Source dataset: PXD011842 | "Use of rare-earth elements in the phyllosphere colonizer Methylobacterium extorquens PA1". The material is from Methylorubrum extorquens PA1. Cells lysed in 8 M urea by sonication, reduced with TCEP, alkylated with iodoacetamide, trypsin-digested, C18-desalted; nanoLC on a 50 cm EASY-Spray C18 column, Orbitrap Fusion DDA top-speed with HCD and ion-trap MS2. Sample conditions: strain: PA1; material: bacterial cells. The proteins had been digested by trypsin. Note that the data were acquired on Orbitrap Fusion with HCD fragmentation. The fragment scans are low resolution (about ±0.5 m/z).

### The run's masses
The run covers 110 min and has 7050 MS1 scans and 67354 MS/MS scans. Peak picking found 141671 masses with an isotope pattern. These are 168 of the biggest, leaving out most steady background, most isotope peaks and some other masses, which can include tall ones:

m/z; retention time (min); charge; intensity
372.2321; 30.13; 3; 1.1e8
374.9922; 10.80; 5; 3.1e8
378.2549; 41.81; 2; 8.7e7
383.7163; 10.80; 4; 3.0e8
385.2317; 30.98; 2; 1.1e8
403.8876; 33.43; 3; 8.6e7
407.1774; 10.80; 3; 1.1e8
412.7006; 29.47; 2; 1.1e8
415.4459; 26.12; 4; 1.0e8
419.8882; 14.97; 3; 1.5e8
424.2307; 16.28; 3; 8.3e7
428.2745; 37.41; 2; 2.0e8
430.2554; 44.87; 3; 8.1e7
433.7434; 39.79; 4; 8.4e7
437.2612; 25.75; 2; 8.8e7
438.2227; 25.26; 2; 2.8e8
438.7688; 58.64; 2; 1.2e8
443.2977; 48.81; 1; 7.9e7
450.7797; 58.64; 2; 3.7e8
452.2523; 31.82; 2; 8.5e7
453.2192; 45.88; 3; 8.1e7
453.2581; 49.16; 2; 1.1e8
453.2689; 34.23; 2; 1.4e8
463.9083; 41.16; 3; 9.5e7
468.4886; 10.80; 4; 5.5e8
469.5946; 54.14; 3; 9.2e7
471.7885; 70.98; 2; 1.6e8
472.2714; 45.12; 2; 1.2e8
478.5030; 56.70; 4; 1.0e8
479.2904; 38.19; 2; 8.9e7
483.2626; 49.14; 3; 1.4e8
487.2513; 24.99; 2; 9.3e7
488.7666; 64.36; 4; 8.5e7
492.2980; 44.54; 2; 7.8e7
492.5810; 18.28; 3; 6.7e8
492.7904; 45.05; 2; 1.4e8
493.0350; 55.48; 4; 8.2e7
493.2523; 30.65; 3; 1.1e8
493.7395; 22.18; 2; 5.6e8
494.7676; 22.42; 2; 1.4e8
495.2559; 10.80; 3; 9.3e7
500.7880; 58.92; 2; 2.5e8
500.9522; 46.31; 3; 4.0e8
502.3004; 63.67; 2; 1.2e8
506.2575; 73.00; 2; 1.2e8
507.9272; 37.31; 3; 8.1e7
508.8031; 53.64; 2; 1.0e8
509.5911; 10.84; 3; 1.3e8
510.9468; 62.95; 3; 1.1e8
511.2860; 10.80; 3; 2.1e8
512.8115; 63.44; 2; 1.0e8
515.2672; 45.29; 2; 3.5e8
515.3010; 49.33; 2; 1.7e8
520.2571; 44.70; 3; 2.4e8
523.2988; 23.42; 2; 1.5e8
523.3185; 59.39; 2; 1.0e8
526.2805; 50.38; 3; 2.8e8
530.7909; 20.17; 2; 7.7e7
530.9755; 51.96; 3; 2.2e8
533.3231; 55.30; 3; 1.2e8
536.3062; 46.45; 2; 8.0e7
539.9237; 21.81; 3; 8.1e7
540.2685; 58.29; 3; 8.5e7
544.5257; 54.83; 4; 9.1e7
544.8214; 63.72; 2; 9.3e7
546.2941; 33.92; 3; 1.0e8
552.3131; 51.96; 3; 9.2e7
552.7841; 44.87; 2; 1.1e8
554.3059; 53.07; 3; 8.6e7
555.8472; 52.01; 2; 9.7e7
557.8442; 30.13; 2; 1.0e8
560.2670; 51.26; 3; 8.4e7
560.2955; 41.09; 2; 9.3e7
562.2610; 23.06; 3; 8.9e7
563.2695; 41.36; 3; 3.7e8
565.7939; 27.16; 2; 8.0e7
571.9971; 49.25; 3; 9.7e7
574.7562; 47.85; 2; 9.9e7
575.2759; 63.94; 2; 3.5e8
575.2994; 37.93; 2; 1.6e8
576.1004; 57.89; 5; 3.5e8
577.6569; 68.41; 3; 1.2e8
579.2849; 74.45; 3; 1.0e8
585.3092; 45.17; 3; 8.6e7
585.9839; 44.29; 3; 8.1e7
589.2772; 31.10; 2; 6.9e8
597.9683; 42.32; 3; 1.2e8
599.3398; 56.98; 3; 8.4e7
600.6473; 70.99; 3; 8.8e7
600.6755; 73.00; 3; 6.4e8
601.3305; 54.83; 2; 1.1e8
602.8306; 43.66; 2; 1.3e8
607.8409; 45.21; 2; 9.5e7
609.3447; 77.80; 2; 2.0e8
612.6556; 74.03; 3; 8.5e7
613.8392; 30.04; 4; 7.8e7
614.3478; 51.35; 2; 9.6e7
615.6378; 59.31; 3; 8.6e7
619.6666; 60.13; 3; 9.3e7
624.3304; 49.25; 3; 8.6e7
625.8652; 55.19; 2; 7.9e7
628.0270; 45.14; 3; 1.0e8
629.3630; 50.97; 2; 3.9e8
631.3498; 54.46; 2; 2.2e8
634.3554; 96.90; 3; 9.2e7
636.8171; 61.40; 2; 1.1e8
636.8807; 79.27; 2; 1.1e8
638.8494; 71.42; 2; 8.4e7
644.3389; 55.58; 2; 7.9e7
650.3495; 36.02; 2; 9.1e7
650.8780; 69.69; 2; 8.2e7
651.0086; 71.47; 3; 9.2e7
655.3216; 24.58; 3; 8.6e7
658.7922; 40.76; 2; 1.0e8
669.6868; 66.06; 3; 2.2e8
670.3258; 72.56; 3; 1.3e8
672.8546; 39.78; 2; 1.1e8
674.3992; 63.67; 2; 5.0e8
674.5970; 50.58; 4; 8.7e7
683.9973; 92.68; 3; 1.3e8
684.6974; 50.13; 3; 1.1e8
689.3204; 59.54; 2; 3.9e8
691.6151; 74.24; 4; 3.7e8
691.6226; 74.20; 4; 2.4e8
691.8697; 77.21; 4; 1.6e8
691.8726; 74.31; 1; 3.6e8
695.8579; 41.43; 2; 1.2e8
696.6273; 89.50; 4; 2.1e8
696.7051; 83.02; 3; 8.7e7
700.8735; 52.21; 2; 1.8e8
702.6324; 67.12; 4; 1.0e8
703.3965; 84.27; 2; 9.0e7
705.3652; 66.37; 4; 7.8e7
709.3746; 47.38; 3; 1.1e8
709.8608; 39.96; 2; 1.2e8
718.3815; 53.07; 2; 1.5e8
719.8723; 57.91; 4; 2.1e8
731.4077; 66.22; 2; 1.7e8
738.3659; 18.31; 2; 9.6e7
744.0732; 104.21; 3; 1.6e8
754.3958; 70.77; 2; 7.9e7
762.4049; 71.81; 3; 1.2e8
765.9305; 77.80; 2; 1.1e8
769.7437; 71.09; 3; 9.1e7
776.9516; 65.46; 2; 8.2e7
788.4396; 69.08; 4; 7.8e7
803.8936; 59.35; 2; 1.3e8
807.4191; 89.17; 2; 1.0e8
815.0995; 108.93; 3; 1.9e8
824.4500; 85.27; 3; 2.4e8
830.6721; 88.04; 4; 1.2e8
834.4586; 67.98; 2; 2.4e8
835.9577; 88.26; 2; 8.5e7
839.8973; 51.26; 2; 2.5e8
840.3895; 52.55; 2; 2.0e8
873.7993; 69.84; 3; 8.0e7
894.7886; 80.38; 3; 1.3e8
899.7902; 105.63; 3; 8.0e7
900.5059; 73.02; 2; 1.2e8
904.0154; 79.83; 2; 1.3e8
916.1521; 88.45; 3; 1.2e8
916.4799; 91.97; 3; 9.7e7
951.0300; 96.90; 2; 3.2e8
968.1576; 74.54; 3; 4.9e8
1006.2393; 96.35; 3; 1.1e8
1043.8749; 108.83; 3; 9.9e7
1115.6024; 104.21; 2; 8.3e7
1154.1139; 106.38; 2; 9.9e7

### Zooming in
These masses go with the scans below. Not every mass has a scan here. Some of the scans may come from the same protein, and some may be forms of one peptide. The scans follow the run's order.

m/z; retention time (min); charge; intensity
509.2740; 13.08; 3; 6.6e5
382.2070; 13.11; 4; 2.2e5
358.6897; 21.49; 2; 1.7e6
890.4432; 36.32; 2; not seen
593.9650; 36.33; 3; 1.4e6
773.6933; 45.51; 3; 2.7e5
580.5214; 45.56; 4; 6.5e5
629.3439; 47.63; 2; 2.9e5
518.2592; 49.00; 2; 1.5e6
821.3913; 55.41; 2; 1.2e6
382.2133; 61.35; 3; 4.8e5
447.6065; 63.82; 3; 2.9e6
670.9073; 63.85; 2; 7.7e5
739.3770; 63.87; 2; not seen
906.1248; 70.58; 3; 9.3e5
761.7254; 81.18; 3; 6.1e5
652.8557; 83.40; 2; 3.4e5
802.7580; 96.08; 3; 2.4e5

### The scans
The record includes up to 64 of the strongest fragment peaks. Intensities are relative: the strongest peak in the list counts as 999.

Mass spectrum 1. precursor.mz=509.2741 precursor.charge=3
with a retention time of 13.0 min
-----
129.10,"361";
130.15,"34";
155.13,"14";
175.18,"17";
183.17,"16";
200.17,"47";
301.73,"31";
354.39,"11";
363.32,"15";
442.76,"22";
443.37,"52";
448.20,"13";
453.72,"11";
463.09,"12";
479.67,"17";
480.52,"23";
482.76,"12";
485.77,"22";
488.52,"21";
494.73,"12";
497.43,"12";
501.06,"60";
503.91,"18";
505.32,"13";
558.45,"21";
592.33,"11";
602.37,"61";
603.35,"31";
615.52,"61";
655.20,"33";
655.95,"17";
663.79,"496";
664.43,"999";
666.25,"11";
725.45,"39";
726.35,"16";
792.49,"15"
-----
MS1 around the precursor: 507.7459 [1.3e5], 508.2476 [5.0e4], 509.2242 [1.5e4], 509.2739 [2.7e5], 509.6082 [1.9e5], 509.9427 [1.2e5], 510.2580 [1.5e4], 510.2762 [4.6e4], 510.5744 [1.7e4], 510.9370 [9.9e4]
Labelled peaks:
mz,ion
200.17,b2
301.73,y6++
485.77,y13+++
501.06,y9++
558.45,y10++
602.37,y6
603.35,y6 M+1
615.52,y11++
663.79,y12++
Possible identities:
- AKPNDRLEPGSSVR 0.99
Protein: Ribosomal large subunit pseudouridine synthase D (KEC54_01135, A0AAX3WHK5, Methylorubrum extorquens)

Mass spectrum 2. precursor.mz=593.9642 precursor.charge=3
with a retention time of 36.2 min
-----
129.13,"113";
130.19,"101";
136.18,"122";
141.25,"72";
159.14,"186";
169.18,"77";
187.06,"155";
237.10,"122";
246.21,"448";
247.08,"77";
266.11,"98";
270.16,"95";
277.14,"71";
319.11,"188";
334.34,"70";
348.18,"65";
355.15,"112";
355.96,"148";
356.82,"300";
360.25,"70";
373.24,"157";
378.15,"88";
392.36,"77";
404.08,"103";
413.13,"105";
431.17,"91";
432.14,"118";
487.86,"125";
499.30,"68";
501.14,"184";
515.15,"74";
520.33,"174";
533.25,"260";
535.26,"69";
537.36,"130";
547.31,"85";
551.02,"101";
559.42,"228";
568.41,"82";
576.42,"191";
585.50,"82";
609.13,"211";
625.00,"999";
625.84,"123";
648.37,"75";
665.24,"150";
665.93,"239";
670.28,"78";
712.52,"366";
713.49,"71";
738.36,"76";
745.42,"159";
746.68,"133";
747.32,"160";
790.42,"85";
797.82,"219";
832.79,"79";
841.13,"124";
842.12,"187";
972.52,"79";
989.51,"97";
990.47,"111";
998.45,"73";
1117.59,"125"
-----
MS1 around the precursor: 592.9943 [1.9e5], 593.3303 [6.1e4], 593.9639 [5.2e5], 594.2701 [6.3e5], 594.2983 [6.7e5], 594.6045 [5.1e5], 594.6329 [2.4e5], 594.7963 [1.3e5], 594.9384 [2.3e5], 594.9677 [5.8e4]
Labelled peaks:
mz,ion
136.18,Imm-Y
159.14,a2
169.18,b2-H2O
187.06,b2
246.21,y2
270.16,b3-H2O
373.24,y7++ or y10+++
432.14,y4
547.31,y5
559.42,y10++
648.37,y6
665.24,y12++
745.42,y7
747.32,y13++
797.82,y14++
841.13,y15++
972.52,y9-NH3
989.51,y9
1117.59,y10
Possible identities:
- VSTYLVKDEPTDADAR 0.99
Protein: Ribosomal large subunit pseudouridine synthase D (KEC54_01135, A0AAX3WHK5, Methylorubrum extorquens)

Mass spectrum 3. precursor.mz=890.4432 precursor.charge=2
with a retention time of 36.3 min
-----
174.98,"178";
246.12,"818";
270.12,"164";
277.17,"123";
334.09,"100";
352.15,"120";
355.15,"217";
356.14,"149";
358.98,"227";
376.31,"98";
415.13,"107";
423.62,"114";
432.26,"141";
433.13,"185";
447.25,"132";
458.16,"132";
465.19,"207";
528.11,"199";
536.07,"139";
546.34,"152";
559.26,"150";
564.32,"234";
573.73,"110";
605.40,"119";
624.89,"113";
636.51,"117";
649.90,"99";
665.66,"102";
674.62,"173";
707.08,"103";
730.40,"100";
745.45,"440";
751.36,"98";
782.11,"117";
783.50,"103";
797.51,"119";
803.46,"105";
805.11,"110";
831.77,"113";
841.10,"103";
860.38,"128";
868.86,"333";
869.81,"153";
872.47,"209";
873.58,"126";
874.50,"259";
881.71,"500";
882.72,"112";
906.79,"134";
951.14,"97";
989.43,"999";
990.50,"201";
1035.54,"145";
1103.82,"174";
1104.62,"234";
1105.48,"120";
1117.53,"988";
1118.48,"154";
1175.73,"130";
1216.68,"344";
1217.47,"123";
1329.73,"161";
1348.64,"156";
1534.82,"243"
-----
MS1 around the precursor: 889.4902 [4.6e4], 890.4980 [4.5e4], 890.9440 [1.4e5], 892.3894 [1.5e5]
The same neutral mass as scan 2, in a different charge state and at about the same time. Recurring here: that scan's y2, y4, y7, y9, y10, y10++, y14++ and y15++.
Labelled peaks:
mz,ion
174.98,y1
246.12,y2
270.12,b3-H2O
415.13,y4-NH3
432.26,y4
433.13,b4-H2O
546.34,b5-H2O
559.26,y10++
564.32,b5
745.45,y7
797.51,y14++
841.10,y15++
874.50,y8
881.71,p-H2O++
989.43,y9
990.50,y9 M+1
1035.54,b9
1117.53,y10
1118.48,y10 M+1
1216.68,y11
1329.73,y12
1348.64,b12
1534.82,b14
Possible identities:
- VSTYLVKDEPTDADAR 0.99
Protein: Ribosomal large subunit pseudouridine synthase D (KEC54_01135, A0AAX3WHK5, Methylorubrum extorquens)

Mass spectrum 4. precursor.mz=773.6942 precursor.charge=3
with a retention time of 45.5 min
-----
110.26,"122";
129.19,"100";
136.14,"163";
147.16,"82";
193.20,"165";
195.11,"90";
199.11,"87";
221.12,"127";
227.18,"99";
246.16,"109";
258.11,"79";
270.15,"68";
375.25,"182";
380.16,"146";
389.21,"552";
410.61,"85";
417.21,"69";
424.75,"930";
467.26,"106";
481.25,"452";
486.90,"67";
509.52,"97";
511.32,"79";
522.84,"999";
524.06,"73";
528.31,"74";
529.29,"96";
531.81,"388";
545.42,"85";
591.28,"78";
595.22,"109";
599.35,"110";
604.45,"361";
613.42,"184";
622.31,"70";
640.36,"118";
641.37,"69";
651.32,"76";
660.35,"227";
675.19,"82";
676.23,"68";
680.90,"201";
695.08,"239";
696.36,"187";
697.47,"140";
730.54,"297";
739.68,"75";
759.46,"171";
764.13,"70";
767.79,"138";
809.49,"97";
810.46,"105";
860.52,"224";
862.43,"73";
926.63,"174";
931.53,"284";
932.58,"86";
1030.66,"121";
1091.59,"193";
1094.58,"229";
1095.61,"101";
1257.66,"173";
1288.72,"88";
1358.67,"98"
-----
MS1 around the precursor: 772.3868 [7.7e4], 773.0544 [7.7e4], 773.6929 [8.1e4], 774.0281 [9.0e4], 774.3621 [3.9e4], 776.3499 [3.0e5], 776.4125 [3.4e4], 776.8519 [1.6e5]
Labelled peaks:
mz,ion
129.19,y1-H2O
136.14,Imm-Y
147.16,y1
195.11,b2
258.11,y2-NH3
380.16,y7++ or b8-H2O++
389.21,b8++
417.21,y4
424.75,b9++
481.25,b10++
522.84,b11-H2O++
528.31,y5-NH3
531.81,b11++
545.42,y5
604.45,b12-H2O++
613.42,b12++ or y17+++
622.31,b7-H2O
640.36,b7
660.35,y6
695.08,b13++
730.54,b14++
759.46,y7
767.79,p-H2O+++
860.52,y8
931.53,y9
932.58,y9 M+1
1091.59,y21++
1094.58,y10
1095.61,y10 M+1
1257.66,y11
1358.67,y12
Possible identities:
- HGDDGASHALTYYATVDQAAQK 0.99
Protein: Ribosomal large subunit pseudouridine synthase D (KEC54_01135, A0AAX3WHK5, Methylorubrum extorquens)

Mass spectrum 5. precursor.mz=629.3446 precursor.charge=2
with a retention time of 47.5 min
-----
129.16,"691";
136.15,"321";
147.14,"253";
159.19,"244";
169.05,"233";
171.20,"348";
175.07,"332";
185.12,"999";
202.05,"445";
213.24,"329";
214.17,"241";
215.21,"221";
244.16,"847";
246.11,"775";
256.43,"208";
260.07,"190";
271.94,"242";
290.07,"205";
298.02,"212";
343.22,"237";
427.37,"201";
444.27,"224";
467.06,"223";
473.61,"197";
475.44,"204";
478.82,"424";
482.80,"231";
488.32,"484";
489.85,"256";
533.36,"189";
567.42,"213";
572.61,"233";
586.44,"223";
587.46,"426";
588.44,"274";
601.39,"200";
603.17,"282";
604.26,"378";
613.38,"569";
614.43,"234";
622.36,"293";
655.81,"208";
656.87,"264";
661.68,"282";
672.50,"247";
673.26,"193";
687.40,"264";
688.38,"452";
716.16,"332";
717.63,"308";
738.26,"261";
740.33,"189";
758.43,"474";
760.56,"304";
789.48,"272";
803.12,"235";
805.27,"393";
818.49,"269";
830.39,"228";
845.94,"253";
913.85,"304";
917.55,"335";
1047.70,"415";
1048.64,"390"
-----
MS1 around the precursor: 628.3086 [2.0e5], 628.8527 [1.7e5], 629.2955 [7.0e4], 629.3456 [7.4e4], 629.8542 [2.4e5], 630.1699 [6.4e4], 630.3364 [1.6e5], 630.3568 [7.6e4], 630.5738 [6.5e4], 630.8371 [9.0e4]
Labelled peaks: nothing assigned
Possible identities: unidentified

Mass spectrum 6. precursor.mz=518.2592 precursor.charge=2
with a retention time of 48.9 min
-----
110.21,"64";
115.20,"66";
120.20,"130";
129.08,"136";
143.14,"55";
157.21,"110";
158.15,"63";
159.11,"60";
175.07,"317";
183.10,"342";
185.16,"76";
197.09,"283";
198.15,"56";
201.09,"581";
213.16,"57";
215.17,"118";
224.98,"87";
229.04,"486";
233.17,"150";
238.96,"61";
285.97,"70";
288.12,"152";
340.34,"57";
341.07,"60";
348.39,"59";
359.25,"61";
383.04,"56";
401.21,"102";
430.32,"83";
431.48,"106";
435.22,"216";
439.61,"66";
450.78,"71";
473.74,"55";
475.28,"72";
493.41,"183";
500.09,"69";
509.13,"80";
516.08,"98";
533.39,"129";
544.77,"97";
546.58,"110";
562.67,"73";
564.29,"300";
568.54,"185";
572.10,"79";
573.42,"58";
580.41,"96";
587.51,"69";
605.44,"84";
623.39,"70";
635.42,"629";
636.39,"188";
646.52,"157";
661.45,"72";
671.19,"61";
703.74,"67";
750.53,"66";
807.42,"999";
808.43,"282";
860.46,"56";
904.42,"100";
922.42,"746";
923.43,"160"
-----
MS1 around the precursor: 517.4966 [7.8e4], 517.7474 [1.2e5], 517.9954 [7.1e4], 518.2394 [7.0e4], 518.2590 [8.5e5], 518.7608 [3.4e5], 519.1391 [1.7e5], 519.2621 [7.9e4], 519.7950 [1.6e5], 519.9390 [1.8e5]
Labelled peaks:
mz,ion
175.07,y1
201.09,a2
229.04,b2
285.97,b3
288.12,y2
383.04,b4-H2O
401.21,b4
435.22,y3
564.29,y4
635.42,y5
636.39,y5 M+1
807.42,y7
808.43,y7 M+1
904.42,y8-H2O
922.42,y8
923.43,y8 M+1
Possible identities:
- IDGDAEFLR 0.99
Protein: Ribosomal large subunit pseudouridine synthase D (KEC54_01135, A0AAX3WHK5, Methylorubrum extorquens)

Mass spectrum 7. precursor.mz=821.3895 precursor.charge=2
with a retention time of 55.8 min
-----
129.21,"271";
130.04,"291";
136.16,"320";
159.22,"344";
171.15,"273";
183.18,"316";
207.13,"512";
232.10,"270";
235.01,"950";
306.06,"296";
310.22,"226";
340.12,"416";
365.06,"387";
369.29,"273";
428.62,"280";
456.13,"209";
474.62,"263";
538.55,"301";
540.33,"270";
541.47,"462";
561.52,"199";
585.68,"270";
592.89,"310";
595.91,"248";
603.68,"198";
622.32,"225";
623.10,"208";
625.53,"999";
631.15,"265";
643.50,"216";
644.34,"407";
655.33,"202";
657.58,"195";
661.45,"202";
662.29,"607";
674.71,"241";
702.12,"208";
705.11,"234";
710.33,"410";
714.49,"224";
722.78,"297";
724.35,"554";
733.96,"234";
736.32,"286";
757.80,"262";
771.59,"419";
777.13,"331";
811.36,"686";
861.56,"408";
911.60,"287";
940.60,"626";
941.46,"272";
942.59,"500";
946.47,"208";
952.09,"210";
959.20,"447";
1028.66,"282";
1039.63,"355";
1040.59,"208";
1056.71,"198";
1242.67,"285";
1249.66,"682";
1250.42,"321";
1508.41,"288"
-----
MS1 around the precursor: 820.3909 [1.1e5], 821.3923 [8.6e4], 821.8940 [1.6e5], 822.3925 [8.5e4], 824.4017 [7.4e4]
Labelled peaks:
mz,ion
136.16,Imm-Y
207.13,a2
232.10,y2
235.01,b2
306.06,b3
561.52,y5
625.53,y11++
724.35,y6
811.36,y7
940.60,y8
941.46,y8 M+1
1039.63,y9
1040.59,y9 M+1
1249.66,y11
Possible identities:
- AYASPLVESYEAEGR 0.95
Protein: AlgX/AlgJ SGNH hydrolase-like domain-containing protein (BK022_23175, A0A1S1NZP3, Methylorubrum extorquens)

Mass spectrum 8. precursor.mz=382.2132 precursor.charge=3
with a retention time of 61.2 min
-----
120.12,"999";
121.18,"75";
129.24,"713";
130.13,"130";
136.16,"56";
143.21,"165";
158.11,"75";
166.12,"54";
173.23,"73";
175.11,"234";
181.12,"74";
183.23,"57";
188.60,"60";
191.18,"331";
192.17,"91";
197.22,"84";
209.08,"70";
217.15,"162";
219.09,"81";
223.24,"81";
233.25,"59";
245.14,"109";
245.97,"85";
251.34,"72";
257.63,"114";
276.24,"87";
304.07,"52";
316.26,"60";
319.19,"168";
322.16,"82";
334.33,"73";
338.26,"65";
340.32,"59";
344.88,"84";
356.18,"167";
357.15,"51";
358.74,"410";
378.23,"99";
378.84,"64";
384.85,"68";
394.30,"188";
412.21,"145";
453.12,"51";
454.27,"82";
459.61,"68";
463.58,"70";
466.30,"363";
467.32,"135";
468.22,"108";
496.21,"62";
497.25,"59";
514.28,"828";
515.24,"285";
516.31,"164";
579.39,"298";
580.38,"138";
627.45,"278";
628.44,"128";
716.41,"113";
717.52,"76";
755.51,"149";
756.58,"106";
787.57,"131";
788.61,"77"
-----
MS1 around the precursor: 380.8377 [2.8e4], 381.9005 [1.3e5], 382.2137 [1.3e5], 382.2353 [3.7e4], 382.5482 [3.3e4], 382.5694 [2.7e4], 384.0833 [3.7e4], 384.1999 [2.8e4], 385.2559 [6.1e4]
Labelled peaks:
mz,ion
120.12,Imm-F
158.11,y1-NH3
175.11,y1
183.23,a2
319.19,y3
344.88,y9+++
358.74,y6++
394.30,y7++
466.30,y4
467.32,y4 M+1
579.39,y5
580.38,y5 M+1
716.41,y6
787.57,y7
788.61,y7 M+1
Possible identities:
- LPFAHLFSGR 0.99
Protein: Aminotransferase class III-fold pyridoxal phosphate-dependent enzyme (KEC54_16230, A0AAX3W9N1, Methylorubrum extorquens)

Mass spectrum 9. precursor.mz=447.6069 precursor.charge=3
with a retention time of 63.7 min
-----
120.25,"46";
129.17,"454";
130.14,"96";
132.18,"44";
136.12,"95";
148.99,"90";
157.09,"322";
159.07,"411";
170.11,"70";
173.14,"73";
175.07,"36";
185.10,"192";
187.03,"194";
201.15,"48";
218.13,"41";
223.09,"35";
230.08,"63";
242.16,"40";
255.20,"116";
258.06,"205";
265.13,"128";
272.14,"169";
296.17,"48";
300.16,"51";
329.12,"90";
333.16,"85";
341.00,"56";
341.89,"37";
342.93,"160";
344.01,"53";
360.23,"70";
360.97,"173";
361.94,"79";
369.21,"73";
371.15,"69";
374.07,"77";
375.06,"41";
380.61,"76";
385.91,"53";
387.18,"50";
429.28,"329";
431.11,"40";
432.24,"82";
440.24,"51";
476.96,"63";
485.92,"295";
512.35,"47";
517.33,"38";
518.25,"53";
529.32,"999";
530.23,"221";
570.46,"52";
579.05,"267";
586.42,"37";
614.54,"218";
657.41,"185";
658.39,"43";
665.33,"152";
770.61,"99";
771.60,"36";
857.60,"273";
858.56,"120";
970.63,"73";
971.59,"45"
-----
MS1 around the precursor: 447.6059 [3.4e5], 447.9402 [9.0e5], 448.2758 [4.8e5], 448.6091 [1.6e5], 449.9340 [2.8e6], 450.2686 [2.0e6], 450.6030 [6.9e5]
Labelled peaks:
mz,ion
157.09,a2 or y1-H2O
159.07,Imm-W
175.07,y1
185.10,b2
265.13,y5++
329.12,y6++
333.16,y3
342.93,b6++
371.15,b3
385.91,y7++
429.28,y8++
432.24,y4
485.92,y9++
512.35,y5-NH3
529.32,y5
530.23,y5 M+1
579.05,y10++
614.54,y11++
657.41,y6
658.39,y6 M+1
770.61,y7
771.60,y7 M+1
857.60,y8
858.56,y8 M+1
970.63,y9
971.59,y9 M+1
Possible identities:
- LAWLSLKPVTGR 0.99
Protein: Ribosomal large subunit pseudouridine synthase D (KEC54_01135, A0AAX3WHK5, Methylorubrum extorquens)

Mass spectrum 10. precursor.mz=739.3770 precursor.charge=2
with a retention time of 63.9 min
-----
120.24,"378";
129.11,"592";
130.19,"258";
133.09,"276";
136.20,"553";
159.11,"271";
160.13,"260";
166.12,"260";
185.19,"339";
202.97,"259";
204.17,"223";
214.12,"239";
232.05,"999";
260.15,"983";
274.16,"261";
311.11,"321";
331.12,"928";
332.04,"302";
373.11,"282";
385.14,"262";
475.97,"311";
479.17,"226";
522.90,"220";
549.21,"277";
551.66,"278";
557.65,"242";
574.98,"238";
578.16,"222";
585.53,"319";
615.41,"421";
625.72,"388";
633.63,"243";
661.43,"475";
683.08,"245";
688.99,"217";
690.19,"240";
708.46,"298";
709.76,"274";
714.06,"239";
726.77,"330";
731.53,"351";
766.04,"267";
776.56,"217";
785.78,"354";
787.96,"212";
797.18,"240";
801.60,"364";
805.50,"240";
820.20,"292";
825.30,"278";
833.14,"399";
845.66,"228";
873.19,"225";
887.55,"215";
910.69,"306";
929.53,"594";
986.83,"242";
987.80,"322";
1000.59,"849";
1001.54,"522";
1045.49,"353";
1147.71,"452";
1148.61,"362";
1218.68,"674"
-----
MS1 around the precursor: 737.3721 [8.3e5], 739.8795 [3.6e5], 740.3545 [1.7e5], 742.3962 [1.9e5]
Labelled peaks:
mz,ion
120.24,Imm-F
133.09,a1
232.05,a2
260.15,b2
274.16,y2
331.12,b3
549.21,b5
801.60,y7
929.53,y8
1000.59,y9
1001.54,y9 M+1
1147.71,y10
1148.61,y10 M+1
1218.68,y11
Possible identities:
- C(cam)VAFAQDEGLIVR 0.99
Protein: Aminotransferase class III-fold pyridoxal phosphate-dependent enzyme (KEC54_16230, A0AAX3W9N1, Methylorubrum extorquens)

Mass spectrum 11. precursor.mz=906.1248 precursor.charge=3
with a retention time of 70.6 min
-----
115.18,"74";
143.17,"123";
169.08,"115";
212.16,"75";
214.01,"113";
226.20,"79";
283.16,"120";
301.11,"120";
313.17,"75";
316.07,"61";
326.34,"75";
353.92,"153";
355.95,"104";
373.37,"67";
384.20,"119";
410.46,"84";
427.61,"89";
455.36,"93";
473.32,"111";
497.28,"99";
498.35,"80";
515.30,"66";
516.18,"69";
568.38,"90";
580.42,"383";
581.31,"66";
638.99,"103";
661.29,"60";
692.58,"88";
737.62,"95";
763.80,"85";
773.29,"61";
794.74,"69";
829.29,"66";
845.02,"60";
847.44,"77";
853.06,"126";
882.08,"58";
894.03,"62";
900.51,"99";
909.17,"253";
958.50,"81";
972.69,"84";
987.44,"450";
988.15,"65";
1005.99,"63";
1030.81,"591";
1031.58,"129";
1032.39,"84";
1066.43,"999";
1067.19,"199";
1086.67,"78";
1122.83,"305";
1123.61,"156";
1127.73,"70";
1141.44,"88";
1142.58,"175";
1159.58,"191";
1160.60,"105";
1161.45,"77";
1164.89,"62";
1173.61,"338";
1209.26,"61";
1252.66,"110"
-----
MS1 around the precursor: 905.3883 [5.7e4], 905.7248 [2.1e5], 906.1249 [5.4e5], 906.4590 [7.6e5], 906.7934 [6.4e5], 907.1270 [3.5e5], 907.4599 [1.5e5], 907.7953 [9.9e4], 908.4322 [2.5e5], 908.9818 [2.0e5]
Labelled peaks:
mz,ion
115.18,a2
143.17,b2
214.01,b3
283.16,b4-H2O
301.11,b4
455.36,b6-H2O
473.32,b6
568.38,b7-H2O
580.42,y10++
794.74,y14++
845.02,y15++
909.17,y16++
958.50,y17++
987.44,y18++
1030.81,y19++
1066.43,y20++
1122.83,y21++
1142.58,y10-NH3
1159.58,y10
1160.60,y10 M+1
Possible identities:
- AAASATLASGVQTLTVDPDEAGMRIDR 0.99
Protein: Ribosomal large subunit pseudouridine synthase D (KEC54_01135, A0AAX3WHK5, Methylorubrum extorquens)

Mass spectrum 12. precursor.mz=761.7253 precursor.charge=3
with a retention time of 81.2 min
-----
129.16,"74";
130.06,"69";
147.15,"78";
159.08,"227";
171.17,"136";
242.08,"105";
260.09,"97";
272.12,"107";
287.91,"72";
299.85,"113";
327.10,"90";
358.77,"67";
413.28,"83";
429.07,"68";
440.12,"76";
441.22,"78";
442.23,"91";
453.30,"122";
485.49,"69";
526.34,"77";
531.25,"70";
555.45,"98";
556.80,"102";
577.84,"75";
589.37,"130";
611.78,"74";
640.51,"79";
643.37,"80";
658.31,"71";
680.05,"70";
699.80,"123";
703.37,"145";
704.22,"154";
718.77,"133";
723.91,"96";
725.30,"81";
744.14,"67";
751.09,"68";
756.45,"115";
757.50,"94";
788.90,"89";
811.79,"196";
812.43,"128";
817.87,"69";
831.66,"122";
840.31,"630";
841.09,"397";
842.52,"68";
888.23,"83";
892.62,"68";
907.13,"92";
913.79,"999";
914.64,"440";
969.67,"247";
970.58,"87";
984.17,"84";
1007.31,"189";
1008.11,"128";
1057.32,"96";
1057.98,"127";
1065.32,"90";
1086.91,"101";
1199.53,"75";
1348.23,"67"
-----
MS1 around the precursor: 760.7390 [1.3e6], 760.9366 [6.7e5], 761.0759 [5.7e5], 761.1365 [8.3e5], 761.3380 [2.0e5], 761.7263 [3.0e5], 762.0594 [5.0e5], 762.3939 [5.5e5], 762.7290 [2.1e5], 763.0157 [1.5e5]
Labelled peaks:
mz,ion
129.16,y1-H2O
147.15,y1
159.08,Imm-W
171.17,b2
272.12,b3
611.78,y11++
703.37,y13++
704.22,b13++
811.79,y15++
840.31,y16++
913.79,y17++
1057.32,y19++
Possible identities:
- LGTWFGSEALGMRPNTLSFAK 0.90
Protein: Aminotransferase class III-fold pyridoxal phosphate-dependent enzyme (KEC54_16230, A0AAX3W9N1, Methylorubrum extorquens)

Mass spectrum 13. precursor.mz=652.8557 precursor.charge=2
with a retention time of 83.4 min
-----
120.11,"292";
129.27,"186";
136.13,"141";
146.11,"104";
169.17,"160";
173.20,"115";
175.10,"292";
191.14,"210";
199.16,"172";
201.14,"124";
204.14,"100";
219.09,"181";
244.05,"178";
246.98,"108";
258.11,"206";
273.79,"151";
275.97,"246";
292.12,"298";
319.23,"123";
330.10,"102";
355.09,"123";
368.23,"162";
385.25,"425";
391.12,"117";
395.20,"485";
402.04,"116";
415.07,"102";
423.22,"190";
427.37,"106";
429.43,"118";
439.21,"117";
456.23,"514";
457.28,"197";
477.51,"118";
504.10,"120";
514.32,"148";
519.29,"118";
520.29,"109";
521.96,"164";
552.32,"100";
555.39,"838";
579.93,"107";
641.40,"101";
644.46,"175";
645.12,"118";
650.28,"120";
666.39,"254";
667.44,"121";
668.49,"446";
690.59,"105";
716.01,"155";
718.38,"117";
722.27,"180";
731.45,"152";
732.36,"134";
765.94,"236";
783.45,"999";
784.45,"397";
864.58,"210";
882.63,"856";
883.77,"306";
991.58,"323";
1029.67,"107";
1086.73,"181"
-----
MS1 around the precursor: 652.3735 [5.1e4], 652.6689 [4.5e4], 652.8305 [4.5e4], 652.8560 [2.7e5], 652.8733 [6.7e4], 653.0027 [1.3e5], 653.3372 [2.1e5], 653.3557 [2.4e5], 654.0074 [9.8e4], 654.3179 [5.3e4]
Labelled peaks:
mz,ion
120.11,Imm-F
175.10,y1
191.14,a2
201.14,b2-H2O
219.09,b2
258.11,b3-H2O
275.97,b3
368.23,y3-NH3
385.25,y3
395.20,a4
423.22,b4
456.23,y4
457.28,y4 M+1
555.39,y5
668.49,y6
783.45,y7
784.45,y7 M+1
864.58,y8-H2O
882.63,y8
883.77,y8 M+1
1029.67,y9
1086.73,y10
Possible identities:
- MSGFVDLVAPLR 0.99
Protein: AlgX/AlgJ SGNH hydrolase-like domain-containing protein (BK022_23175, A0A1S1NZP3, Methylorubrum extorquens)

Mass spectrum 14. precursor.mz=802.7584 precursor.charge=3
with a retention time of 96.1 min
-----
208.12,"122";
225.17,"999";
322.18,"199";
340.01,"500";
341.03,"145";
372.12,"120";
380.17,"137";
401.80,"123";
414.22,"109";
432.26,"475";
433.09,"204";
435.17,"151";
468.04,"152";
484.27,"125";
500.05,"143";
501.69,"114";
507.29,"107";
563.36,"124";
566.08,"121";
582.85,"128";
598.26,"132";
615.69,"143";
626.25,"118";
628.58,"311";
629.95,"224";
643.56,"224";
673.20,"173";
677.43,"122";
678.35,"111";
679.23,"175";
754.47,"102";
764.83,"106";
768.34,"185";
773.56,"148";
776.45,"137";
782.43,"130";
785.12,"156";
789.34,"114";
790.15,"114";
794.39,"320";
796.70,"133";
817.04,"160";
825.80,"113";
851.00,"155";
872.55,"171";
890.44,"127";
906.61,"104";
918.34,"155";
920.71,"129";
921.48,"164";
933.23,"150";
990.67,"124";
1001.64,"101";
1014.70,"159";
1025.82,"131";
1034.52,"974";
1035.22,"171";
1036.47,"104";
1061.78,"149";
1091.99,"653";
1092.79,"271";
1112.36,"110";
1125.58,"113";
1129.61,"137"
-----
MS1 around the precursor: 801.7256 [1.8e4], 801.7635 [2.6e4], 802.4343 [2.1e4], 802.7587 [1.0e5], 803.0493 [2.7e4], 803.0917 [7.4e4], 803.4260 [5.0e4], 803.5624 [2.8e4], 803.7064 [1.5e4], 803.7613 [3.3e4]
Labelled peaks:
mz,ion
225.17,b2
322.18,b3-H2O
340.01,b3
432.26,y4
468.04,b9++
582.85,b11++
628.58,y6
872.55,y8
1001.64,y9
1034.52,y19++
1091.99,y20++
1129.61,y10
Possible identities:
- SHDPAIELAETLKELMPVPTSK 0.99
Protein: Aminotransferase class III-fold pyridoxal phosphate-dependent enzyme (KEC54_16230, A0AAX3W9N1, Methylorubrum extorquens)

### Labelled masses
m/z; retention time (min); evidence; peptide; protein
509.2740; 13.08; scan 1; AKPNDRLEPGSSVR; Ribosomal large subunit pseudouridine synthase D (A0AAX3WHK5)
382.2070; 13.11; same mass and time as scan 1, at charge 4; AKPNDRLEPGSSVR; Ribosomal large subunit pseudouridine synthase D (A0AAX3WHK5)
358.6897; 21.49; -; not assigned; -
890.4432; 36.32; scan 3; VSTYLVKDEPTDADAR; Ribosomal large subunit pseudouridine synthase D (A0AAX3WHK5)
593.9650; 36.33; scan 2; VSTYLVKDEPTDADAR; Ribosomal large subunit pseudouridine synthase D (A0AAX3WHK5)
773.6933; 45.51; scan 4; HGDDGASHALTYYATVDQAAQK; Ribosomal large subunit pseudouridine synthase D (A0AAX3WHK5)
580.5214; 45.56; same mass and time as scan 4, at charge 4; HGDDGASHALTYYATVDQAAQK; Ribosomal large subunit pseudouridine synthase D (A0AAX3WHK5)
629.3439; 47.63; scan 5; not assigned; -
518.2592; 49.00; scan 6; IDGDAEFLR; Ribosomal large subunit pseudouridine synthase D (A0AAX3WHK5)
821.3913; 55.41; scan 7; AYASPLVESYEAEGR; AlgX/AlgJ SGNH hydrolase-like domain-containing protein (A0A1S1NZP3)
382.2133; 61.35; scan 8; LPFAHLFSGR; Aminotransferase class III-fold pyridoxal phosphate-dependent enzyme (A0AAX3W9N1)
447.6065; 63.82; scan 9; LAWLSLKPVTGR; Ribosomal large subunit pseudouridine synthase D (A0AAX3WHK5)
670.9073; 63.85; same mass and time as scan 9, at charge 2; LAWLSLKPVTGR; Ribosomal large subunit pseudouridine synthase D (A0AAX3WHK5)
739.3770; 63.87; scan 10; C(cam)VAFAQDEGLIVR; Aminotransferase class III-fold pyridoxal phosphate-dependent enzyme (A0AAX3W9N1)
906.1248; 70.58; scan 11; AAASATLASGVQTLTVDPDEAGMRIDR; Ribosomal large subunit pseudouridine synthase D (A0AAX3WHK5)
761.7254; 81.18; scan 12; LGTWFGSEALGMRPNTLSFAK; Aminotransferase class III-fold pyridoxal phosphate-dependent enzyme (A0AAX3W9N1)
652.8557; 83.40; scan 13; MSGFVDLVAPLR; AlgX/AlgJ SGNH hydrolase-like domain-containing protein (A0A1S1NZP3)
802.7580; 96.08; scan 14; SHDPAIELAETLKELMPVPTSK; Aminotransferase class III-fold pyridoxal phosphate-dependent enzyme (A0AAX3W9N1)

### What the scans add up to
- Scans 1, 2, 3, 4, 6, 9 and 11: 6 peptides of Ribosomal large subunit pseudouridine synthase D (KEC54_01135, A0AAX3WHK5, Methylorubrum extorquens). These scans cover residues 130-156, 186-199, 218-226, 326-341 and 347-380 of its 468 residues.
- Scans 7 and 13: 2 peptides of AlgX/AlgJ SGNH hydrolase-like domain-containing protein (BK022_23175, A0A1S1NZP3, Methylorubrum extorquens). These scans cover residues 99-110 and 189-203 of its 314 residues.
- Scans 8, 10, 12 and 14: 4 peptides of Aminotransferase class III-fold pyridoxal phosphate-dependent enzyme (KEC54_16230, A0AAX3W9N1, Methylorubrum extorquens). These scans cover residues 77-108, 264-284 and 402-414 of its 463 residues.